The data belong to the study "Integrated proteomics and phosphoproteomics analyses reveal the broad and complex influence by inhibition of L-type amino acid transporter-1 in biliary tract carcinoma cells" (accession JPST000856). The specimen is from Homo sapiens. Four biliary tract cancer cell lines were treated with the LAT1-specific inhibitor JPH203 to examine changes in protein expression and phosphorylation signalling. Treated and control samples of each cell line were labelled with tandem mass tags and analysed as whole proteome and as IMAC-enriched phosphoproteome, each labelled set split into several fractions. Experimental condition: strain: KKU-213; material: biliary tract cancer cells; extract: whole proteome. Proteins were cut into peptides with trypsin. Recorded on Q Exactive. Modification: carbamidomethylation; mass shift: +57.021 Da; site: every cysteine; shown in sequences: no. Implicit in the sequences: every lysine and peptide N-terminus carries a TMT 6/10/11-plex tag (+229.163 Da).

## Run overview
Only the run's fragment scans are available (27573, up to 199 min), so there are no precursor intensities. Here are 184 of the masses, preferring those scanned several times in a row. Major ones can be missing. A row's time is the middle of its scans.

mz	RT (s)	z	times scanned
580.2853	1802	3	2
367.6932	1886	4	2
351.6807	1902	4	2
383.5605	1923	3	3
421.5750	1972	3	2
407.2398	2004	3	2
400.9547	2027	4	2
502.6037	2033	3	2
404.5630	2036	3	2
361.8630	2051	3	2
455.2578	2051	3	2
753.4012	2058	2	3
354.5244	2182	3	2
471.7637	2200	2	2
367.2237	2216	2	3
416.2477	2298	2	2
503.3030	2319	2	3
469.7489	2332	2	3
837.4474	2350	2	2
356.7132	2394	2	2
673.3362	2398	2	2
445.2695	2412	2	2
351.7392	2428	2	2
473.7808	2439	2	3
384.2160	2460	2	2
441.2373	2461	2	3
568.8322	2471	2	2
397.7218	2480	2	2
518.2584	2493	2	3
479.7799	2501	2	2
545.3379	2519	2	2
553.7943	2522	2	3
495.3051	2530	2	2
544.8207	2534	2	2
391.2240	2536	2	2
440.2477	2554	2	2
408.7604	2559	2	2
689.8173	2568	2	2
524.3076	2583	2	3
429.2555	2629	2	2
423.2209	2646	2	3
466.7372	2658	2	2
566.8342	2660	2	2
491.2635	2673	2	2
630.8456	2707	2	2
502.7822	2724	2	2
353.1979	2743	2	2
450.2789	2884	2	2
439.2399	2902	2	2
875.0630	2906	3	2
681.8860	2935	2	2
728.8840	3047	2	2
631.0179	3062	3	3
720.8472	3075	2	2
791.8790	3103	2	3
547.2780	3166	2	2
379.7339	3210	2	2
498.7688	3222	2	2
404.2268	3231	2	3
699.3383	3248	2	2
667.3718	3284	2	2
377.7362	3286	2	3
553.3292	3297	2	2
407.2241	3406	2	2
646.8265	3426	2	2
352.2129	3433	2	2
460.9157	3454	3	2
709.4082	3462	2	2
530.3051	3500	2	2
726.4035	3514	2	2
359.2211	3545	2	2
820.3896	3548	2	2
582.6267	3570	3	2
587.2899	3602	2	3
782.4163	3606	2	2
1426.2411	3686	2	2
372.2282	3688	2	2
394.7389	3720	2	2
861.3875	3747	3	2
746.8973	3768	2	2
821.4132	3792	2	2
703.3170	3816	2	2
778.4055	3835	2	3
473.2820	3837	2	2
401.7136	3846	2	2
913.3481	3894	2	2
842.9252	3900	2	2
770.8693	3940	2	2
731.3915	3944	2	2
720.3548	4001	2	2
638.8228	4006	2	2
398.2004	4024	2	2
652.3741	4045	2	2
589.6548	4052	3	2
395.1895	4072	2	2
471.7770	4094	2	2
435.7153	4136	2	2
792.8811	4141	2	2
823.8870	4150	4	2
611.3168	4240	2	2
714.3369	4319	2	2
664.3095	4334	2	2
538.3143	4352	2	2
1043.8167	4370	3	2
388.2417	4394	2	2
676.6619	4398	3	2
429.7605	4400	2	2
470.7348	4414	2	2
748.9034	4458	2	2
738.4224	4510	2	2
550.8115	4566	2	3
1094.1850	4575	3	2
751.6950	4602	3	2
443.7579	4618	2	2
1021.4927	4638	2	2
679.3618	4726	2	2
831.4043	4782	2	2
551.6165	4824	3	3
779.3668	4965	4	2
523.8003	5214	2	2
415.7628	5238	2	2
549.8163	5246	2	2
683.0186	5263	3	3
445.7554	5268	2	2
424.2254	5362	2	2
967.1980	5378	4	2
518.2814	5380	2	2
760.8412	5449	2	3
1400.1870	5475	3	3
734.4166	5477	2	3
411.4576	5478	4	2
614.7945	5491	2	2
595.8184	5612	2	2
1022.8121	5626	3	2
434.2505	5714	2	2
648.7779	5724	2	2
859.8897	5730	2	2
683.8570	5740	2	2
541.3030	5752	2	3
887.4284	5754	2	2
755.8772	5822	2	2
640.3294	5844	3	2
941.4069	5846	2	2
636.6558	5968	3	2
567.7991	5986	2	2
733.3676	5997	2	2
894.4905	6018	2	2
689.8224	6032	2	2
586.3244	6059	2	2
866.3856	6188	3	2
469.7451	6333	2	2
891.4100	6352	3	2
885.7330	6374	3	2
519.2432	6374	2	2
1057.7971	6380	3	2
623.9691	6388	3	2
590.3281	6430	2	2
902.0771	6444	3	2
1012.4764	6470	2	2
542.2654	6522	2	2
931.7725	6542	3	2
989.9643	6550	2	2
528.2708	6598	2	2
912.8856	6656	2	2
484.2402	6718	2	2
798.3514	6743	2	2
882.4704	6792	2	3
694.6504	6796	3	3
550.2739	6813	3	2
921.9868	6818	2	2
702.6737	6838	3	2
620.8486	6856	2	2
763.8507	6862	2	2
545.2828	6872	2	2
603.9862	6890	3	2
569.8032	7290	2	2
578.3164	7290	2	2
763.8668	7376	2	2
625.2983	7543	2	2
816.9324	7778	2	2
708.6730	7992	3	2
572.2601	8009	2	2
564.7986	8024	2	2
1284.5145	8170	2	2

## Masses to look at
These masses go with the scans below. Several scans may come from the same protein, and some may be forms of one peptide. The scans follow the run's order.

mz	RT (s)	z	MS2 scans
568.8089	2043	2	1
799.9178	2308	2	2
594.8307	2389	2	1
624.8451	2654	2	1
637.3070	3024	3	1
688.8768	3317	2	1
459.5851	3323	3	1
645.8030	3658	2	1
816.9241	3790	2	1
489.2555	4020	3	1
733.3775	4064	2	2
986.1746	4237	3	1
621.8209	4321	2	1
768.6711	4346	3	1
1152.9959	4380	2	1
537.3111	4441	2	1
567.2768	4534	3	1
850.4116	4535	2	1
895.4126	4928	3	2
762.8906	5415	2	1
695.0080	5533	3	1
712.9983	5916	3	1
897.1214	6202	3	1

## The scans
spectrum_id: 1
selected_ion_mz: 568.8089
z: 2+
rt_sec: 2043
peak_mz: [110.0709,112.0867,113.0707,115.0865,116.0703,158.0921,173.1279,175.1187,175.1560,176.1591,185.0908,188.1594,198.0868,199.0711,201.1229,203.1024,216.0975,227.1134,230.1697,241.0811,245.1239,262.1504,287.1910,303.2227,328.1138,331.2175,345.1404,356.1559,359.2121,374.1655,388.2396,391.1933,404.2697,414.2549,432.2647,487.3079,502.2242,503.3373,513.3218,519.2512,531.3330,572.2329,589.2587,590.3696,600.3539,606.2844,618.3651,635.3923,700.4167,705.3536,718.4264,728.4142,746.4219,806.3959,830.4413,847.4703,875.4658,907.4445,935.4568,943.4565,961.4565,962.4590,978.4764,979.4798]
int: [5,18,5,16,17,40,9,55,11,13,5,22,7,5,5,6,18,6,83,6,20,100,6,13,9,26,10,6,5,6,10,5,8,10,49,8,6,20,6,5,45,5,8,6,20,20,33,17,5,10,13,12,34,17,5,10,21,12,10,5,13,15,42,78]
Leading candidate: TTVSQESR
Confidence in the match: confident
Protein: Sperm-associated antigen 5 (SPAG5, Q96R06)
What each peak is:
- 112.0867: imm. R-17
- 158.0921: y1-17
- 173.1279: internal-TV-28
- 175.1187: y1
- 198.0868: internal-SQ-18
- 201.1229: internal-TV
- 216.0975: internal-SQ
- 230.1697: intact tag
- 245.1239: y2-17
- 262.1504: y2
- 303.2227: a1
- 331.2175: b1
- 345.1404: internal-SQE
- 374.1655: y3-17
- 391.1933: y3
- 404.2697: a2
- 414.2549: b2-18
- 432.2647: b2
- 502.2242: y4-17
- 503.3373: a3
- 513.3218: b3-18
- 519.2512: y4
- 531.3330: b3
- 589.2587: y5-17
- 590.3696: a4
- 600.3539: b4-18
- 606.2844: y5
- 618.3651: b4
- 705.3536: y6
- 718.4264: a5
- 728.4142: b5-18
- 746.4219: b5
- 806.3959: y7
- 847.4703: a6
- 875.4658: b6

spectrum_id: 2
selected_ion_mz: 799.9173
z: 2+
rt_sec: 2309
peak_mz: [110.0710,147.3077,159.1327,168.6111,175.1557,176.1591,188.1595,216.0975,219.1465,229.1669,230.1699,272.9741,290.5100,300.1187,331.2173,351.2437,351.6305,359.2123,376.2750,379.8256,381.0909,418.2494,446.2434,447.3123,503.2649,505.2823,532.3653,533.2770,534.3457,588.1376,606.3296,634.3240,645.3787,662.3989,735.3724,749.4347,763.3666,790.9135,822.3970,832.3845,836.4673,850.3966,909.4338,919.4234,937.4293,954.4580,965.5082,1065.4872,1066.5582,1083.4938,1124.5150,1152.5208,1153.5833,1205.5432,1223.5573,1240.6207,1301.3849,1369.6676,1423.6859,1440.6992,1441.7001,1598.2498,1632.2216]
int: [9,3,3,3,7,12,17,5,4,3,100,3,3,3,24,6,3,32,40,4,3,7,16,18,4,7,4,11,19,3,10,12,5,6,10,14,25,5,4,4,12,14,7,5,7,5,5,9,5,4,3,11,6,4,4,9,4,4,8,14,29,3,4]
Leading candidate: ESSTESSQSAK
Confidence in the match: confident
Protein: Chloride channel CLIC-like protein 1 (CLCC1, Q96S66)
What each peak is:
- 216.0975: internal-SQ
- 230.1699: intact tag
- 331.2173: a1
- 359.2123: b1
- 376.2750: y1
- 418.2494: a2
- 446.2434: b2
- 447.3123: y2
- 505.2823: a3
- 533.2770: b3
- 534.3457: y3
- 606.3296: a4
- 634.3240: b4
- 645.3787: y4-17
- 662.3989: y4
- 735.3724: a5
- 749.4347: y5
- 763.3666: b5
- 790.9135: precursor-18^2+
- 832.3845: b6-18
- 836.4673: y6
- 850.3966: b6
- 909.4338: a7
- 919.4234: b7-18
- 937.4293: b7
- 965.5082: y7
- 1065.4872: b8
- 1066.5582: y8
- 1152.5208: b9
- 1153.5833: y9
- 1205.5432: b10-18
- 1223.5573: b10
- 1240.6207: y10

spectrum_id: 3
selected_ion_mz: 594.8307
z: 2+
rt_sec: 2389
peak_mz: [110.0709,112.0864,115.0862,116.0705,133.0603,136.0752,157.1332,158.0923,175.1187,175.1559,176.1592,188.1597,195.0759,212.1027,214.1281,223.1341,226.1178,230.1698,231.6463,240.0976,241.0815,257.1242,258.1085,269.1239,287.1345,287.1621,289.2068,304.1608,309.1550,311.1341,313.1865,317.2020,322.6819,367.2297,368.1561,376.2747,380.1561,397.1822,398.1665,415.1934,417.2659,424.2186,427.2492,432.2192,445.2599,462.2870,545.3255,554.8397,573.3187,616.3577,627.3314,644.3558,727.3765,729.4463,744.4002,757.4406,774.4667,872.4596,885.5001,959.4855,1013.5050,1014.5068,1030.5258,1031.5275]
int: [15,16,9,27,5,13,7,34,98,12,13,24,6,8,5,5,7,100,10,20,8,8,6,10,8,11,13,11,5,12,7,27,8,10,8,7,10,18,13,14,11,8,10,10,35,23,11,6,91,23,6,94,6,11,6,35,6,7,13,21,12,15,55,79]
Leading candidate: SQQALQER
Confidence in the match: confident
Protein: Sperm-associated antigen 5 (SPAG5, Q96R06)
What each peak is:
- 112.0864: imm. R-17
- 158.0923: y1-17
- 175.1187: y1
- 230.1698: intact tag
- 240.0976: internal-QE-18
- 257.1242: internal-QQ
- 258.1085: internal-QE
- 287.1345: y2-17
- 289.2068: a1
- 304.1608: y2
- 313.1865: internal-QAL
- 317.2020: b1
- 415.1934: y3-17
- 417.2659: a2
- 427.2492: b2-18
- 432.2192: y3
- 445.2599: b2
- 545.3255: a3
- 573.3187: b3
- 616.3577: a4
- 627.3314: b4-17
- 644.3558: b4
- 727.3765: y6-17
- 729.4463: a5
- 744.4002: y6
- 757.4406: b5
- 872.4596: y7
- 885.5001: b6

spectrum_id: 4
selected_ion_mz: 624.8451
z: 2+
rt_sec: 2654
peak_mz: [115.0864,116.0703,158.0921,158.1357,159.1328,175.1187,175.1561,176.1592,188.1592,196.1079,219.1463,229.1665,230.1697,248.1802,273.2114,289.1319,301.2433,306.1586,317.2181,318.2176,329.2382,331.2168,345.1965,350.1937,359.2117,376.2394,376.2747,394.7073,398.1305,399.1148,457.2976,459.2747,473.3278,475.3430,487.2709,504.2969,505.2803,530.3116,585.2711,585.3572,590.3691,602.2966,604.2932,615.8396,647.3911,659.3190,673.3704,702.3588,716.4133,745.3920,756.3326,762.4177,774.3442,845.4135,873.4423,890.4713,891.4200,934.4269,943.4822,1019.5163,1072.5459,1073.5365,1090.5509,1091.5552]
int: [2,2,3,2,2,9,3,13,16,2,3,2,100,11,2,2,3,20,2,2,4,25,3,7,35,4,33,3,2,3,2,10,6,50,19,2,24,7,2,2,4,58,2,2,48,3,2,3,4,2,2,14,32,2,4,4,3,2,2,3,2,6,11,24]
Leading candidate: EQN[+0.9840]GDVK
Confidence in the match: confident
Protein: 26S proteasome non-ATPase regulatory subunit 12 (PSMD12, O00232)
What each peak is:
- 230.1697: intact tag
- 331.2168: a1
- 359.2117: b1
- 376.2747: y1
- 459.2747: a2
- 475.3430: y2
- 487.2709: b2
- 585.2711: b3-17
- 590.3691: y3
- 602.2966: b3
- 615.8396: precursor-18^2+
- 647.3911: y4
- 659.3190: b4
- 745.3920: y5-17
- 756.3326: b5-18
- 762.4177: y5
- 774.3442: b5
- 873.4423: y6-17
- 890.4713: y6

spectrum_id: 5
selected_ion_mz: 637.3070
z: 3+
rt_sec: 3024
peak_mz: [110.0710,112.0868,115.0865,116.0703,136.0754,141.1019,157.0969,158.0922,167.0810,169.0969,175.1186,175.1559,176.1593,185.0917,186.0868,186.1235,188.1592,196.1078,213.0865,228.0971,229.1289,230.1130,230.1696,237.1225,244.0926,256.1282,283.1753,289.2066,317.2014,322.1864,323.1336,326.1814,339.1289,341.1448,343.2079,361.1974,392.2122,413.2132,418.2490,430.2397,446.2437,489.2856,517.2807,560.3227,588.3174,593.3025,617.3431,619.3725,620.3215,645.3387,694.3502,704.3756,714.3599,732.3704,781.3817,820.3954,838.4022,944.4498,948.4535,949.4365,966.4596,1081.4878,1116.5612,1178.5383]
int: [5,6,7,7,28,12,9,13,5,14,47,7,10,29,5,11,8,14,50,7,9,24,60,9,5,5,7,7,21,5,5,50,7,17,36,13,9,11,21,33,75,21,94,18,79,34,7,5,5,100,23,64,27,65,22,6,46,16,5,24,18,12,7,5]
Leading candidate: SEAAGSPDQGSTYSPAR
Confidence in the match: confident
Protein: Chloride channel CLIC-like protein 1 (CLCC1, Q96S66)
What each peak is:
- 112.0868: imm. R-17
- 136.0754: imm. Y
- 141.1019: internal-PA-28
- 157.0969: internal-SP-28
- 158.0922: y1-17
- 167.0810: internal-SP-18
- 169.0969: internal-PA
- 175.1186: y1
- 185.0917: internal-SP
- 186.0868: internal-QG
- 213.0865: internal-PD
- 229.1289: y2-17
- 230.1696: intact tag
- 244.0926: internal-DQ
- 256.1282: internal-SPA
- 289.2066: a1
- 317.2014: b1
- 326.1814: y3-17
- 341.1448: internal-PDQ
- 343.2079: y3
- 413.2132: y4-17
- 418.2490: a2
- 430.2397: y4
- 446.2437: b2
- 489.2856: a3
- 517.2807: b3
- 560.3227: a4
- 588.3174: b4
- 593.3025: y5
- 617.3431: a5
- 645.3387: b5
- 694.3502: y6
- 704.3756: a6
- 714.3599: b6-18
- 732.3704: b6
- 781.3817: y7
- 820.3954: y8-18
- 838.4022: y8
- 944.4498: b8
- 948.4535: y9-18
- 949.4365: y9-17
- 966.4596: y9
- 1081.4878: y10
- 1178.5383: y11

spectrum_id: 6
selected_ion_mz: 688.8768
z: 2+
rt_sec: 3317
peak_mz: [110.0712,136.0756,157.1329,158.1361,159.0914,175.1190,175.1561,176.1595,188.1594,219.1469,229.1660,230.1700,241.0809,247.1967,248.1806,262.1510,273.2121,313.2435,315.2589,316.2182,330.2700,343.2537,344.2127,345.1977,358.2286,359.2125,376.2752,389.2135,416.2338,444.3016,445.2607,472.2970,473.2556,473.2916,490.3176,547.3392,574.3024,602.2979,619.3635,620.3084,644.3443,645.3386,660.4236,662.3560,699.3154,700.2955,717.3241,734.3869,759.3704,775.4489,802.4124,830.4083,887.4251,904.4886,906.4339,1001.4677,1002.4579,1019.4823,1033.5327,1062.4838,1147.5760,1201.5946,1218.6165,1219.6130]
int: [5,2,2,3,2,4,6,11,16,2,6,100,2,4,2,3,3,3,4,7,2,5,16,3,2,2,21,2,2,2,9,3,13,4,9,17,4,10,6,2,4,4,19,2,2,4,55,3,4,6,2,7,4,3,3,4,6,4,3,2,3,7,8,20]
Leading candidate: NEEDIGNK
Confidence in the match: confident
Protein: RUN and FYVE domain-containing protein 2 (RUFY2, Q8WXA3)
What each peak is:
- 230.1700: intact tag
- 316.2182: a1
- 344.2127: b1
- 376.2752: y1
- 445.2607: a2
- 473.2556: b2
- 473.2916: y2-17
- 490.3176: y2
- 547.3392: y3
- 574.3024: a3
- 602.2979: b3
- 660.4236: y4
- 699.3154: b4-18
- 700.2955: b4-17
- 717.3241: b4
- 775.4489: y5
- 802.4124: a5
- 830.4083: b5
- 887.4251: b6
- 904.4886: y6
- 1001.4677: b7
- 1033.5327: y7

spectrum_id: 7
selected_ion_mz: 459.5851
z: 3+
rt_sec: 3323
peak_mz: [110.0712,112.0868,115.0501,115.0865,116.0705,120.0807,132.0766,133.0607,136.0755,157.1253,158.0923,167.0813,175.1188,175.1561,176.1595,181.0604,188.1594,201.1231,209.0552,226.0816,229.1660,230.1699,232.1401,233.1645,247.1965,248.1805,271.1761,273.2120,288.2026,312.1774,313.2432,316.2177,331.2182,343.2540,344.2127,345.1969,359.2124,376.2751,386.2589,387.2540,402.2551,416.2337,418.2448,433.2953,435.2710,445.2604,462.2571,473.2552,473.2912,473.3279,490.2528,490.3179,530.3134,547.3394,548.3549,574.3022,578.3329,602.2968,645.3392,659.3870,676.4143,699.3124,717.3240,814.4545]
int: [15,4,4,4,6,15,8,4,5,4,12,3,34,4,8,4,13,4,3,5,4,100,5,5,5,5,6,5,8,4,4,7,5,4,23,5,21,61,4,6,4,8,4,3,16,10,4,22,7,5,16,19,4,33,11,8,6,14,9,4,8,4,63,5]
Same neutral mass as scan 6, at another charge and at about the same time. Recurring here: scan 6's b1, b2, b3, b4, y1, y2 and y3.
Leading candidate: NEEDIGNK
Confidence in the match: confident
Protein: RUN and FYVE domain-containing protein 2 (RUFY2, Q8WXA3)
What each peak is:
- 230.1699: intact tag
- 316.2177: a1
- 344.2127: b1
- 376.2751: y1
- 445.2604: a2
- 473.2552: b2
- 473.2912: y2-17
- 490.3179: y2
- 530.3134: y3-17
- 547.3394: y3
- 574.3022: a3
- 602.2968: b3
- 699.3124: b4-18
- 717.3240: b4

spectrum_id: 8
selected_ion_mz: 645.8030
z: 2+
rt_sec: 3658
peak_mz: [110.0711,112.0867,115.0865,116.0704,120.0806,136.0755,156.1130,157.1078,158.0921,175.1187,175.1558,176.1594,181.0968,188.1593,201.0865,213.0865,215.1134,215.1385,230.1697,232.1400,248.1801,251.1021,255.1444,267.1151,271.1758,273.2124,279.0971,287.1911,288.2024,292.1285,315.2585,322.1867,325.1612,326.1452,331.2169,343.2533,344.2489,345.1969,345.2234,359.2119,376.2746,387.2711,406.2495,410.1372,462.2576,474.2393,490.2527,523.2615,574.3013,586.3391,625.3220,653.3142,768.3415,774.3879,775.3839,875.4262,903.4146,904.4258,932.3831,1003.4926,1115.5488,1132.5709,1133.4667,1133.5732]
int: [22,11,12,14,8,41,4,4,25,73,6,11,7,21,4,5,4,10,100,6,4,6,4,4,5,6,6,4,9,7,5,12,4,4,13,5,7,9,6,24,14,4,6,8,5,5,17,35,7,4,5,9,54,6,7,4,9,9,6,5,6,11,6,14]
Leading candidate: EMYDYQGR
Confidence in the match: confident
Protein: Pre-mRNA-processing factor 17 (CDC40, O60508)
What each peak is:
- 112.0867: imm. R-17
- 136.0755: imm. Y
- 157.1078: y1-18
- 158.0921: y1-17
- 175.1187: y1
- 215.1134: y2-17
- 230.1697: intact tag
- 232.1400: y2
- 251.1021: internal-YD-28
- 279.0971: internal-YD
- 292.1285: internal-YQ
- 331.2169: a1
- 359.2119: b1
- 410.1372: internal-MYD
- 462.2576: a2
- 490.2527: b2
- 523.2615: y4
- 625.3220: a3
- 653.3142: b3
- 768.3415: b4
- 932.3831: y7

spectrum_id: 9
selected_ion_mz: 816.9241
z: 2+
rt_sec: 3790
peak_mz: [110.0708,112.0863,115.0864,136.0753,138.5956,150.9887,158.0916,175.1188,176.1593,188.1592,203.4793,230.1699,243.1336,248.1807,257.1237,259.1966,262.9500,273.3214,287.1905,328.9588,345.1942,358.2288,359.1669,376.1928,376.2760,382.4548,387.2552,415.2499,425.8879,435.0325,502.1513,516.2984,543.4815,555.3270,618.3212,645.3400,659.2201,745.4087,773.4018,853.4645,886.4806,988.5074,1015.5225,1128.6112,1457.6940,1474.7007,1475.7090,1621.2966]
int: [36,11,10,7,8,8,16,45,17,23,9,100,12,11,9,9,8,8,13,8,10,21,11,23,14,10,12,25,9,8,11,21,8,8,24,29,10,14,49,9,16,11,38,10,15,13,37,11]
Leading candidate: GQTEQLELENSR
Confidence in the match: confident
Protein: Sperm-associated antigen 5 (SPAG5, Q96R06)
What each peak is:
- 112.0863: imm. R-17
- 158.0916: y1-17
- 175.1188: y1
- 230.1699: intact tag
- 243.1336: internal-LE
- 259.1966: a1
- 287.1905: b1
- 359.1669: y3-17
- 376.1928: y3
- 387.2552: a2
- 415.2499: b2
- 516.2984: b3
- 618.3212: y5
- 645.3400: b4
- 745.4087: a5
- 773.4018: b5
- 886.4806: b6
- 988.5074: y8
- 1015.5225: b7
- 1128.6112: b8

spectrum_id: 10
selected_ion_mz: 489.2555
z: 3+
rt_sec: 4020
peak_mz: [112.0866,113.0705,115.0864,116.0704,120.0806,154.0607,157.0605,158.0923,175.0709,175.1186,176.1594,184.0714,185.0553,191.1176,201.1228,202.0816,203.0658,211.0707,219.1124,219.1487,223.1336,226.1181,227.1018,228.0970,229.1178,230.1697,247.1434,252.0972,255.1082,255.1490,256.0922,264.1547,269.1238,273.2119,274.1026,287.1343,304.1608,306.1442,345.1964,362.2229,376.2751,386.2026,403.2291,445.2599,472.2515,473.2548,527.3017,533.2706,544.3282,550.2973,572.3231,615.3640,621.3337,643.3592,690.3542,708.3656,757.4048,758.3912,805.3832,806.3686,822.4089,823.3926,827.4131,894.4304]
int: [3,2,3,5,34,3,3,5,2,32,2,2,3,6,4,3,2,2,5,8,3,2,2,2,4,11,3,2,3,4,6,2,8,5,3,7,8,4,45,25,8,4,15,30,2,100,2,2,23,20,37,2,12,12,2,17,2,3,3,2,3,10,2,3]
Leading candidate: DQVAN[+0.9840]SAFVER
Confidence in the match: confident
Protein: Heat shock protein HSP 90-alpha (HSP90AA1, P07900)
What each peak is:
- 112.0866: imm. R-17
- 120.0806: imm. F
- 158.0923: y1-17
- 175.0709: internal-N[+0.9840]S-28
- 175.1186: y1
- 185.0553: internal-N[+0.9840]S-18
- 191.1176: internal-AF-28
- 201.1228: internal-VE-28
- 203.0658: internal-N[+0.9840]S
- 219.1124: internal-AF
- 219.1487: internal-FV-28
- 229.1178: internal-VE
- 230.1697: intact tag
- 247.1434: internal-FV
- 256.0922: internal-AN[+0.9840]S-18
- 274.1026: internal-AN[+0.9840]S
- 287.1343: y2-17
- 304.1608: y2
- 306.1442: internal-SAF
- 345.1964: b1
- 386.2026: y3-17
- 403.2291: y3
- 445.2599: a2
- 473.2548: b2
- 533.2706: y4-17
- 544.3282: a3
- 550.2973: y4
- 572.3231: b3
- 615.3640: a4
- 621.3337: y5
- 643.3592: b4
- 690.3542: y6-18
- 708.3656: y6
- 758.3912: b5
- 805.3832: y7-18
- 806.3686: y7-17
- 823.3926: y7
- 827.4131: b6-18
- 894.4304: y8

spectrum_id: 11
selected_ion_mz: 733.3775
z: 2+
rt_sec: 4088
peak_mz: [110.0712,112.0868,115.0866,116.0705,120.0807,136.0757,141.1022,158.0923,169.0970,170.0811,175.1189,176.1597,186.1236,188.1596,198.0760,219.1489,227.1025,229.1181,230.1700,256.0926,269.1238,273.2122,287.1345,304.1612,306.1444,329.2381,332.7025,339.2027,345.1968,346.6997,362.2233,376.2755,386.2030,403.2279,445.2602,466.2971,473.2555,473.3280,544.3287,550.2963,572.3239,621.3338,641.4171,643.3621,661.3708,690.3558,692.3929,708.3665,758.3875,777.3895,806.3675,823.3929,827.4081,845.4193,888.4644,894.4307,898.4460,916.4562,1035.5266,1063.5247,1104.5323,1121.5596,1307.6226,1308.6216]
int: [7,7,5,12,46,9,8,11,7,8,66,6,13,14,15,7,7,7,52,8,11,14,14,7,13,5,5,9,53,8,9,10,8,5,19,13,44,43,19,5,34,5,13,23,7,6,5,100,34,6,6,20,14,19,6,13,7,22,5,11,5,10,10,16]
Same neutral mass as scan 10, in a different charge state. The peaks in common include scan 10's y1, y2, y3, y4, y5, y6, y7 and y8.
Leading candidate: DQVAN[+0.9840]SAFVER
Confidence in the match: confident
Protein: Heat shock protein HSP 90-alpha (HSP90AA1, P07900)
What each peak is:
- 112.0868: imm. R-17
- 120.0807: imm. F
- 158.0923: y1-17
- 175.1189: y1
- 229.1181: internal-VE
- 230.1700: intact tag
- 287.1345: y2-17
- 304.1612: y2
- 306.1444: internal-SAF
- 345.1968: b1
- 386.2030: y3-17
- 403.2279: y3
- 445.2602: a2
- 473.2555: b2
- 544.3287: a3
- 550.2963: y4
- 572.3239: b3
- 621.3338: y5
- 643.3621: b4
- 690.3558: y6-18
- 708.3665: y6
- 758.3875: b5
- 806.3675: y7-17
- 823.3929: y7
- 827.4081: b6-18
- 845.4193: b6
- 888.4644: a7
- 894.4307: y8
- 898.4460: b7-18
- 916.4562: b7
- 1035.5266: a8
- 1063.5247: b8
- 1104.5323: y10-17
- 1121.5596: y10

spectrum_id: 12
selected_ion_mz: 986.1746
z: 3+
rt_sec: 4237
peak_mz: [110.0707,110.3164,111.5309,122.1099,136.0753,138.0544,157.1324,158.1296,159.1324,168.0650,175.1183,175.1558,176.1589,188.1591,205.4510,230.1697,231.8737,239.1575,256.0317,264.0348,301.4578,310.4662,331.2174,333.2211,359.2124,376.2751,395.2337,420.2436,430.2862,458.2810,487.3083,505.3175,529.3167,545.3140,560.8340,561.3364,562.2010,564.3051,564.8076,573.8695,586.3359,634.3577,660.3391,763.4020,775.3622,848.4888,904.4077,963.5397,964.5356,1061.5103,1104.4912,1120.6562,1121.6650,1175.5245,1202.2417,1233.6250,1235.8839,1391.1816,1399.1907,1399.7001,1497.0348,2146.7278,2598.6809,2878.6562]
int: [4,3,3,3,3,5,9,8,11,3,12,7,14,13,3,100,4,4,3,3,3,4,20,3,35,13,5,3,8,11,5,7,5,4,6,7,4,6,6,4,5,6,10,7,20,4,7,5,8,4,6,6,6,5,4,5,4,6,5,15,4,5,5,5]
Leading candidate: EVSDDEAEEKEDKEEEK as its M+2 isotope
Confidence in the match: confident
Protein: Heat shock protein HSP 90-alpha (HSP90AA1, P07900)
What each peak is:
- 230.1697: intact tag
- 331.2174: a1
- 359.2124: b1
- 376.2751: y1
- 430.2862: a2
- 458.2810: b2
- 487.3083: y2-18
- 505.3175: y2
- 545.3140: b3
- 560.8340: y5^2+
- 561.3364: y5^2+ isotope
- 634.3577: y3
- 660.3391: b4
- 763.4020: y4
- 775.3622: b5
- 904.4077: b6
- 1104.4912: b8
- 1120.6562: y5
- 1121.6650: y5 isotope

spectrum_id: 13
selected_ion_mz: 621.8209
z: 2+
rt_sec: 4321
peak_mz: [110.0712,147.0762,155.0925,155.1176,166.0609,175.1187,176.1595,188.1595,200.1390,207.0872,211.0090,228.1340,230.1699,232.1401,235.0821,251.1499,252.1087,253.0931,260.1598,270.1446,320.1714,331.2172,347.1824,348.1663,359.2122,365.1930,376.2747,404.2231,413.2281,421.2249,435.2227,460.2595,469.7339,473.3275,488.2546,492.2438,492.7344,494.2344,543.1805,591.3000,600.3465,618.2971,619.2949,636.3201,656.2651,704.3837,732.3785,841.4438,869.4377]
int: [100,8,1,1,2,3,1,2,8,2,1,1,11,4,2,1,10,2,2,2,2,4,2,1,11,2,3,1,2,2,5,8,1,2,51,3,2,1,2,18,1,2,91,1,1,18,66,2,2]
Leading candidate: EEMIHNLQ
Confidence in the match: confident
Protein: 26S proteasome non-ATPase regulatory subunit 12 (PSMD12, O00232)
What each peak is:
- 110.0712: imm. H
- 147.0762: y1
- 200.1390: internal-NL-28
- 228.1340: internal-NL
- 230.1699: intact tag
- 251.1499: internal-IH
- 252.1087: internal-HN
- 260.1598: y2
- 331.2172: a1
- 359.2122: b1
- 365.1930: internal-IHN
- 435.2227: b5^2+
- 460.2595: a2
- 488.2546: b2
- 492.2438: b6^2+
- 494.2344: y4-17
- 591.3000: a3
- 619.2949: b3
- 704.3837: a4
- 732.3785: b4
- 841.4438: a5
- 869.4377: b5

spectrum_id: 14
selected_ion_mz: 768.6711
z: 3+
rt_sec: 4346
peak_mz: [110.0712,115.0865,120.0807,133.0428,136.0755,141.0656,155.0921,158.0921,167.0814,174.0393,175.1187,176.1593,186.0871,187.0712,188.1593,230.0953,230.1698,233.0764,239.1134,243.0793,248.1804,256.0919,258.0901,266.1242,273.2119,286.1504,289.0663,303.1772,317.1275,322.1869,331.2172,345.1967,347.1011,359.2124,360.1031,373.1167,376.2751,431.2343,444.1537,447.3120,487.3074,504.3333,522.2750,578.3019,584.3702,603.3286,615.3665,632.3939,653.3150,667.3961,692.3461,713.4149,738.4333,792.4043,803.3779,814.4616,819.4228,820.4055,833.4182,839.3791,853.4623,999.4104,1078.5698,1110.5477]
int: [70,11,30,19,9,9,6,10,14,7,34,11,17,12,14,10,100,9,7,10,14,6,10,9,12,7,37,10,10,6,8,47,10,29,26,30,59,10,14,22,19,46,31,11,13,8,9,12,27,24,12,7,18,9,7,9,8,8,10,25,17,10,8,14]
Leading candidate: EYMDACGEANNQNFQQR
Confidence in the match: confident
Protein: Zinc finger CCHC domain-containing protein 8 (ZCCHC8, Q6NZY4)
What each peak is:
- 120.0807: imm. F
- 133.0428: imm. C(cam)
- 136.0755: imm. Y
- 158.0921: y1-17
- 175.1187: y1
- 230.1698: intact tag
- 286.1504: y2-17
- 303.1772: y2
- 331.2172: a1
- 347.1011: internal-DAC
- 359.2124: b1
- 431.2343: y3
- 522.2750: b2
- 578.3019: y4
- 653.3150: b3
- 692.3461: y5
- 803.3779: y6-17
- 820.4055: y6
- 839.3791: b5
- 999.4104: b6

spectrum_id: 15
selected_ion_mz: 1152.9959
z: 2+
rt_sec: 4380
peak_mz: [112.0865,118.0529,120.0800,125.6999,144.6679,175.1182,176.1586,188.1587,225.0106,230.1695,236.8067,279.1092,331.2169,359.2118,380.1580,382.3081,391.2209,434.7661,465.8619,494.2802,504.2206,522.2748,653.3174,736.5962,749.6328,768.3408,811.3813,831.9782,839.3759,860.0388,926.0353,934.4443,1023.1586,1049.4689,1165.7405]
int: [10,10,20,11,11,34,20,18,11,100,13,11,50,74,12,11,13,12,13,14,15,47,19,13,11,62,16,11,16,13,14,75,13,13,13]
Relative to scan 14, the neutral mass is about 0.99 Da heavier. The peaks in common include that scan's b1, b2, b3, b5 and y1.
Leading candidate: EYMDACGEAN[+0.9840]NQNFQQR
Confidence in the match: likely
Protein: Zinc finger CCHC domain-containing protein 8 (ZCCHC8, Q6NZY4), if the peptide is right
What each peak is:
- 112.0865: imm. R-17
- 120.0800: imm. F
- 175.1182: y1
- 230.1695: intact tag
- 331.2169: a1
- 359.2118: b1
- 494.2802: a2
- 504.2206: internal-NQNF
- 522.2748: b2
- 653.3174: b3
- 768.3408: b4
- 811.3813: a5
- 839.3759: b5
- 934.4443: y7
- 1049.4689: y8

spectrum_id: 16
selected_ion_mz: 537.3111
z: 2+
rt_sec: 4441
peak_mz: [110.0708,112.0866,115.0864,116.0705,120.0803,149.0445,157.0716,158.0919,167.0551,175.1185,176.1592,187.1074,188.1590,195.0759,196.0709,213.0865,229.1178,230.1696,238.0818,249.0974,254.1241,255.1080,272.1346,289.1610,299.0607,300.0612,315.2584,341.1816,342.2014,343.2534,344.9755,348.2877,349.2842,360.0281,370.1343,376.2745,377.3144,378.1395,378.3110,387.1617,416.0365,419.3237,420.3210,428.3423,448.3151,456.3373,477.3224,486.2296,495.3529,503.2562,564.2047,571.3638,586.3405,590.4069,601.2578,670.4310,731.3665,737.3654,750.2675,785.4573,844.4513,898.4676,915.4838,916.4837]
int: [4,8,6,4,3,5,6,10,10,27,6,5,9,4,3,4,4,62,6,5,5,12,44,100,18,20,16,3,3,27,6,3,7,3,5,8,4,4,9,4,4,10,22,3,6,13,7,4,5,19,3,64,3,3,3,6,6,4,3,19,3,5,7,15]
Leading candidate: LLDVDNR
Confidence in the match: confident
Protein: Cytochrome c oxidase subunit 2 (MT-CO2, P00403)
What each peak is:
- 112.0866: imm. R-17
- 158.0919: y1-17
- 175.1185: y1
- 229.1178: internal-LD
- 230.1696: intact tag
- 272.1346: y2-17
- 289.1610: y2
- 315.2584: a1
- 343.2534: b1
- 387.1617: y3-17
- 428.3423: a2
- 456.3373: b2
- 486.2296: y4-17
- 503.2562: y4
- 571.3638: b3
- 601.2578: y5-17
- 670.4310: b4
- 731.3665: y6
- 785.4573: b5

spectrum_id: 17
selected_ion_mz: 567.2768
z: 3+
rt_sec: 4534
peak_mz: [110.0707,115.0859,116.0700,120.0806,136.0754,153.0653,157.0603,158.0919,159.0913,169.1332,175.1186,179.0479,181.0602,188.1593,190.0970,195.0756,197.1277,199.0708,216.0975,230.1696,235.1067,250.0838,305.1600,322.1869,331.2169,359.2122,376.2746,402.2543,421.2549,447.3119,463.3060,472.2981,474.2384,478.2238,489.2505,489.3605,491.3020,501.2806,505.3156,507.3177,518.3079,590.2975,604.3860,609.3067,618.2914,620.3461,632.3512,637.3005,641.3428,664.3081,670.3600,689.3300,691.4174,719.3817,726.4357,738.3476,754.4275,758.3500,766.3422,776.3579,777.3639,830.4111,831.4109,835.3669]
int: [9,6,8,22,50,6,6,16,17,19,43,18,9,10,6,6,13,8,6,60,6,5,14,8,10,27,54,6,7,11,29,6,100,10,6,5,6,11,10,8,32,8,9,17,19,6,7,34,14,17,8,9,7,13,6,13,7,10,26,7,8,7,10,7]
Leading candidate: EDYESQSNPVFR
Confidence in the match: confident
Protein: Chloride channel CLIC-like protein 1 (CLCC1, Q96S66)
What each peak is:
- 120.0806: imm. F
- 136.0754: imm. Y
- 158.0919: y1-17
- 169.1332: internal-PV-28
- 175.1186: y1
- 197.1277: internal-PV
- 216.0975: internal-SQ
- 230.1696: intact tag
- 305.1600: y2-17
- 322.1869: y2
- 331.2169: a1
- 359.2122: b1
- 421.2549: y3
- 474.2384: b2
- 501.2806: y4-17
- 518.3079: y4
- 609.3067: a3
- 632.3512: y5
- 637.3005: b3
- 719.3817: y6
- 738.3476: a4
- 766.3422: b4
- 830.4111: y7-17
- 835.3669: b5-18

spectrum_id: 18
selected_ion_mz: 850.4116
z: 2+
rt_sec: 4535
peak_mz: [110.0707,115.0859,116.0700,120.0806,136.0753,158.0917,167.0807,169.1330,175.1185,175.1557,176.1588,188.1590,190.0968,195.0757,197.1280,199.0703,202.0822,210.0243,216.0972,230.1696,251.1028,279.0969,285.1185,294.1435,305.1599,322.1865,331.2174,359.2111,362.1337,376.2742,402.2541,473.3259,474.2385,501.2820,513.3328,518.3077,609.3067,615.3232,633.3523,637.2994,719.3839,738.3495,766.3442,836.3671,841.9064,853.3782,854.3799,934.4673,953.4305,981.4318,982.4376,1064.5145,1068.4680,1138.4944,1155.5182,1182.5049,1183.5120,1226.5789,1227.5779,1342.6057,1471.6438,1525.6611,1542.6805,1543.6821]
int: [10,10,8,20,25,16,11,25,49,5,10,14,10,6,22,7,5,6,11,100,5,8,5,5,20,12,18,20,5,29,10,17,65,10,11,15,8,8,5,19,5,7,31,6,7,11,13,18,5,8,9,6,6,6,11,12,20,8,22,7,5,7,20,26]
Same neutral mass as scan 17, at another charge and at about the same time. Shared peaks include that scan's b1, b2, b3, b4, y1, y2, y4 and y6.
Leading candidate: EDYESQSNPVFR
Confidence in the match: confident
Protein: Chloride channel CLIC-like protein 1 (CLCC1, Q96S66)
What each peak is:
- 120.0806: imm. F
- 136.0753: imm. Y
- 158.0917: y1-17
- 169.1330: internal-PV-28
- 175.1185: y1
- 197.1280: internal-PV
- 202.0822: internal-SN
- 216.0972: internal-SQ
- 230.1696: intact tag
- 251.1028: internal-DY-28
- 279.0969: internal-DY
- 305.1599: y2-17
- 322.1865: y2
- 331.2174: a1
- 359.2111: b1
- 474.2385: b2
- 501.2820: y4-17
- 518.3077: y4
- 609.3067: a3
- 615.3232: y5-17
- 637.2994: b3
- 719.3839: y6
- 738.3495: a4
- 766.3442: b4
- 841.9064: precursor-17^2+
- 853.3782: b5
- 934.4673: y8
- 981.4318: b6
- 982.4376: b6 isotope
- 1068.4680: b7
- 1182.5049: b8
- 1226.5789: y10

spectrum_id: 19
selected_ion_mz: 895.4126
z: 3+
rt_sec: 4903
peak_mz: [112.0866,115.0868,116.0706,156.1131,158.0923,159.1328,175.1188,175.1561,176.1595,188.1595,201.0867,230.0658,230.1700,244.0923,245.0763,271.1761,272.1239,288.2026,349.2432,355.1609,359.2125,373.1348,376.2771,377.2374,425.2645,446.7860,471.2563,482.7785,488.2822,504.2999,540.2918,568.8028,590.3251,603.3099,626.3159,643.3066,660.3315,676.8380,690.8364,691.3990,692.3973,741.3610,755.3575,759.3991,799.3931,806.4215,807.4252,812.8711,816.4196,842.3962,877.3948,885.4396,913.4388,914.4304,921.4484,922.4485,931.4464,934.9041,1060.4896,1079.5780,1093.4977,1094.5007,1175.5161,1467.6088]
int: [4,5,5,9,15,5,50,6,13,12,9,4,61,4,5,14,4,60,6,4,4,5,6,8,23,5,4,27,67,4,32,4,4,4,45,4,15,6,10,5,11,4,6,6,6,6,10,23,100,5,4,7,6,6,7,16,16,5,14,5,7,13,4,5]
Leading candidate: FKDDDGDEEDEN[+0.9840]GVGDAELR
Confidence in the match: confident
Protein: Zinc finger CCHC domain-containing protein 8 (ZCCHC8, Q6NZY4)
What each peak is:
- 112.0866: imm. R-17
- 158.0923: y1-17
- 175.1188: y1
- 201.0867: internal-AE
- 230.1700: intact tag
- 244.0923: internal-GDA
- 245.0763: internal-DE
- 271.1761: y2-17
- 272.1239: internal-N[+0.9840]GV
- 288.2026: y2
- 349.2432: a1
- 373.1348: internal-GDAE
- 377.2374: b1
- 425.2645: b3^2+
- 471.2563: y4-17
- 482.7785: b4^2+
- 488.2822: y4
- 540.2918: b5^2+
- 568.8028: b6^2+
- 603.3099: y5
- 626.3159: b7^2+
- 643.3066: y6-17
- 660.3315: y6
- 690.8364: b8^2+
- 755.3575: b9^2+
- 759.3991: y7
- 799.3931: y8-17
- 812.8711: b10^2+
- 816.4196: y8
- 877.3948: b11^2+
- 913.4388: y9-18
- 931.4464: y9
- 934.9041: b12^2+
- 1060.4896: y10
- 1079.5780: b5
- 1175.5161: y11

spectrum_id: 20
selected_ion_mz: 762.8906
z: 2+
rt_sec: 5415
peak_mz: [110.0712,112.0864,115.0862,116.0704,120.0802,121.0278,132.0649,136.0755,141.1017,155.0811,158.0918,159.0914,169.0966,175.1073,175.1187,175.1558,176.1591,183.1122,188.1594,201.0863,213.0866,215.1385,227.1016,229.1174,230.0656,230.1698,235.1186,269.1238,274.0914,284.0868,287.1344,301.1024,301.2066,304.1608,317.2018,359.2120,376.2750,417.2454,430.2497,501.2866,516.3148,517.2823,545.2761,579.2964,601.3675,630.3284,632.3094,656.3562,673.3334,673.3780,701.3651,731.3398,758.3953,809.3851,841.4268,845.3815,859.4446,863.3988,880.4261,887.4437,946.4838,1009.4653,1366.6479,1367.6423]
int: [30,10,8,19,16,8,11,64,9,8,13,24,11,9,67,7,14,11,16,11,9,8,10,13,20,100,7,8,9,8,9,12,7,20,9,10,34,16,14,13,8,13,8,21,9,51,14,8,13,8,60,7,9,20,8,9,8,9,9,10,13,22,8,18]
Leading candidate: SFDTEAEVLER
Confidence in the match: confident
Protein: 4-trimethylaminobutyraldehyde dehydrogenase (ALDH9A1, P49189)
What each peak is:
- 112.0864: imm. R-17
- 120.0802: imm. F
- 158.0918: y1-17
- 175.1187: y1
- 230.1698: intact tag
- 287.1344: y2-17
- 304.1608: y2
- 317.2018: b1
- 417.2454: y3
- 516.3148: y4
- 579.2964: b3
- 809.3851: b5
- 880.4261: b6
- 946.4838: y8
- 1009.4653: b7

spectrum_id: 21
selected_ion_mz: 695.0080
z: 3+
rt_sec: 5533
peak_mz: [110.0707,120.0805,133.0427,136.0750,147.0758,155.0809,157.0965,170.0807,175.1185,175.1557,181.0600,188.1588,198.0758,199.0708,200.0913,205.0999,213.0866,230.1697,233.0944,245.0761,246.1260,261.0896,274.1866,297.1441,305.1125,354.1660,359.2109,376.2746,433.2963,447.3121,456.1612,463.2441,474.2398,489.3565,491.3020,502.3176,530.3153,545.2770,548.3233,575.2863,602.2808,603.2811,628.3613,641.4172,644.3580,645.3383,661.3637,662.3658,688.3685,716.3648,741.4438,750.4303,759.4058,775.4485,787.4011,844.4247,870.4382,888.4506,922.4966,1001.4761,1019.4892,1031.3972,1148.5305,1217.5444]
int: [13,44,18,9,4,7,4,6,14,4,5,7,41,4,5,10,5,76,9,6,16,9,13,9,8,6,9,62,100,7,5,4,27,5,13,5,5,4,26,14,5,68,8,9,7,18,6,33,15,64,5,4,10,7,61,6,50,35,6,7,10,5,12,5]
Leading candidate: EDEIATMECINN[+0.9840]GK
Confidence in the match: confident
Protein: 4-trimethylaminobutyraldehyde dehydrogenase (ALDH9A1, P49189)
What each peak is:
- 133.0427: imm. C(cam)
- 205.0999: internal-TM-28
- 230.1697: intact tag
- 233.0944: internal-TM
- 245.0761: internal-DE
- 261.0896: internal-ME
- 359.2109: b1
- 376.2746: y1
- 433.2963: y2
- 474.2398: b2
- 530.3153: y3-18
- 548.3233: y3
- 575.2863: a3
- 603.2811: b3
- 644.3580: y4-18
- 645.3383: y4-17
- 662.3658: y4
- 688.3685: a4
- 716.3648: b4
- 759.4058: a5
- 775.4485: y5
- 787.4011: b5
- 870.4382: b6-18
- 888.4506: b6
- 1001.4761: b7-18
- 1019.4892: b7
- 1148.5305: b8

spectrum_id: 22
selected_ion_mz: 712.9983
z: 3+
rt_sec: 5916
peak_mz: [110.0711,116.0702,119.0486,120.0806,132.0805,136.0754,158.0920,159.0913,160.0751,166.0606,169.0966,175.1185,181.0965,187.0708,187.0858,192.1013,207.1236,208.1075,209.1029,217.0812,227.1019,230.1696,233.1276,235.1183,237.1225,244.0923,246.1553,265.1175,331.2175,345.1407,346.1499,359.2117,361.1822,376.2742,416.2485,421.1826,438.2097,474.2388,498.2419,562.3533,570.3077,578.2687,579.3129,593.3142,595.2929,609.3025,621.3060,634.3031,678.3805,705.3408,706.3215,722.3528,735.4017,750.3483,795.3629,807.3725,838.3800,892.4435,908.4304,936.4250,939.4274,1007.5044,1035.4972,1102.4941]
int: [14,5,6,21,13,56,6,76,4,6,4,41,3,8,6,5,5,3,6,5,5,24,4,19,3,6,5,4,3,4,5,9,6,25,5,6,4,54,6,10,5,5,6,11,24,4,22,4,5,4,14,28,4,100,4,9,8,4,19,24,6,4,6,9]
Leading candidate: EDFEWVYTDQPHADR
Confidence in the match: confident
Protein: Sphingolipid delta(4)-desaturase DES1 (DEGS1, O15121)
What each peak is:
- 110.0711: imm. H
- 120.0806: imm. F
- 136.0754: imm. Y
- 158.0920: y1-17
- 159.0913: imm. W
- 175.1185: y1
- 181.0965: y3^2+
- 187.0708: internal-AD
- 207.1236: internal-PH-28
- 209.1029: internal-HA
- 217.0812: internal-TD
- 230.1696: intact tag
- 235.1183: internal-PH
- 237.1225: internal-YT-28
- 244.0923: internal-DQ
- 265.1175: internal-YT
- 331.2175: a1
- 345.1407: internal-TDQ
- 359.2117: b1
- 361.1822: y3
- 421.1826: internal-PHAD
- 474.2388: b2
- 498.2419: y4
- 578.2687: y5-17
- 593.3142: a3
- 595.2929: y5
- 621.3060: b3
- 705.3408: y6-18
- 706.3215: y6-17
- 722.3528: a4
- 750.3483: b4
- 838.3800: y7
- 908.4304: a5
- 936.4250: b5
- 939.4274: y8
- 1007.5044: a6
- 1035.4972: b6
- 1102.4941: y9

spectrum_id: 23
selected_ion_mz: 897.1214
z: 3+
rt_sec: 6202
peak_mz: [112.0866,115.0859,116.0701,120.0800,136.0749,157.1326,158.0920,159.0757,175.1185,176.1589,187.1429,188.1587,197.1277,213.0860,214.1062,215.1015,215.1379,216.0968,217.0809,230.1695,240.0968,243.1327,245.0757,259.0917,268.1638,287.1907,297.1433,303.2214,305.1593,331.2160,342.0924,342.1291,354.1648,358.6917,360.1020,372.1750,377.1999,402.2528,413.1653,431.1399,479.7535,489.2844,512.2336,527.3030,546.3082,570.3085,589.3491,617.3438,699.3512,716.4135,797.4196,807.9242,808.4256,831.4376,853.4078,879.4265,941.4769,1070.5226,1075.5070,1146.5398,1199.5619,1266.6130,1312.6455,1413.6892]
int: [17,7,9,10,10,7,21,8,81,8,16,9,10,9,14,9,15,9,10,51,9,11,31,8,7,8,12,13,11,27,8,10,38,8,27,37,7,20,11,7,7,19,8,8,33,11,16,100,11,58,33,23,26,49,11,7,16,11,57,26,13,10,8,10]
Leading candidate: TASGAVDEDALTLEELEEQQRR
Confidence in the match: confident
Protein: Zinc finger CCHC domain-containing protein 8 (ZCCHC8, Q6NZY4)
What each peak is:
- 112.0866: imm. R-17
- 158.0920: y1-17
- 159.0757: internal-AS
- 175.1185: y1
- 187.1429: internal-LT-28
- 197.1277: internal-LT-18
- 215.1015: internal-VD
- 215.1379: internal-LT
- 216.0968: internal-ASG
- 217.0809: internal-DE-28
- 230.1695: intact tag
- 243.1327: internal-LE
- 245.0757: internal-DE
- 259.0917: internal-EE
- 303.2214: a1
- 331.2160: b1
- 342.0924: internal-DED-18
- 354.1648: internal-LEE-18
- 358.6917: y5^2+
- 360.1020: internal-DED
- 372.1750: internal-LEE
- 402.2528: b2
- 431.1399: internal-DEDA
- 479.7535: y7^2+
- 489.2844: b3
- 546.3082: b4
- 570.3085: y4-17
- 589.3491: a5
- 617.3438: b5
- 699.3512: y5-17
- 716.4135: b6
- 807.9242: y13^2+
- 808.4256: y13^2+ isotope
- 831.4376: b7
- 941.4769: y7-17
- 1070.5226: y8-17
- 1075.5070: b9
- 1146.5398: b10
- 1199.5619: y9-17
- 1312.6455: y10-17
- 1413.6892: y11-17

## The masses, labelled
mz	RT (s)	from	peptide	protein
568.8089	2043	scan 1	TTVSQESR	SPAG5
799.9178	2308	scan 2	ESSTESSQSAK	CLCC1
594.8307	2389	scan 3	SQQALQER	SPAG5
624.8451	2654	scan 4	EQN[+0.9840]GDVK	PSMD12
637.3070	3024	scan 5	SEAAGSPDQGSTYSPAR	CLCC1
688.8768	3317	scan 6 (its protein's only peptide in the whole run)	NEEDIGNK	RUFY2 (rests on one peptide)
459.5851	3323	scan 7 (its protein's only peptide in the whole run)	NEEDIGNK	RUFY2 (rests on one peptide)
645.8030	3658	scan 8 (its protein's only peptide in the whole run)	EMYDYQGR	CDC40 (rests on one peptide)
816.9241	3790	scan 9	GQTEQLELENSR	SPAG5
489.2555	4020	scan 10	DQVAN[+0.9840]SAFVER	HSP90AA1
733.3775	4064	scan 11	DQVAN[+0.9840]SAFVER	HSP90AA1
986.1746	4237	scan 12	EVSDDEAEEKEDKEEEK as its M+2 isotope	HSP90AA1
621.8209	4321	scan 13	EEMIHNLQ	PSMD12
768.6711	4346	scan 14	EYMDACGEANNQNFQQR	ZCCHC8
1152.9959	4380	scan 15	EYMDACGEAN[+0.9840]NQNFQQR (uncertain)	ZCCHC8, if the peptide is right
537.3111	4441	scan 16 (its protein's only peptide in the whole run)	LLDVDNR	MT-CO2 (rests on one peptide)
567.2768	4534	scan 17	EDYESQSNPVFR	CLCC1
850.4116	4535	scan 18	EDYESQSNPVFR	CLCC1
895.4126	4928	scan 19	FKDDDGDEEDEN[+0.9840]GVGDAELR	ZCCHC8
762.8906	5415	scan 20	SFDTEAEVLER	ALDH9A1
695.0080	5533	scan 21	EDEIATMECINN[+0.9840]GK	ALDH9A1
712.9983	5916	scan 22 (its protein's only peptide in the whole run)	EDFEWVYTDQPHADR	DEGS1 (rests on one peptide)
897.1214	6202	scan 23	TASGAVDEDALTLEELEEQQRR	ZCCHC8

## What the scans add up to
- Scans 1, 3 and 9: 3 peptides of Sperm-associated antigen 5 (SPAG5, Q96R06). These scans cover residues 530-537, 673-680 and 706-717 of its 1193 residues.
- Scans 2, 5, 17 and 18: 3 peptides of Chloride channel CLIC-like protein 1 (CLCC1, Q96S66). These scans cover residues 87-98, 485-495 and 519-535 of its 551 residues.
- Scans 4 and 13: 2 peptides of 26S proteasome non-ATPase regulatory subunit 12 (PSMD12, O00232). These scans cover residues 154-160 and 449-456 of its 456 residues.
- Scans 10, 11 and 12: 2 peptides of Heat shock protein HSP 90-alpha (HSP90AA1, P07900). These scans cover residues 229-245 and 500-510 of its 732 residues.
- Scans 14, 19 and 23: 3 peptides of Zinc finger CCHC domain-containing protein 8 (ZCCHC8, Q6NZY4). These scans cover residues 31-50, 257-273 and 505-526 of its 707 residues. Scan 15 may belong here too.
- Scans 20 and 21: 2 peptides of 4-trimethylaminobutyraldehyde dehydrogenase (ALDH9A1, P49189). These scans cover residues 88-101 and 401-411 of its 494 residues.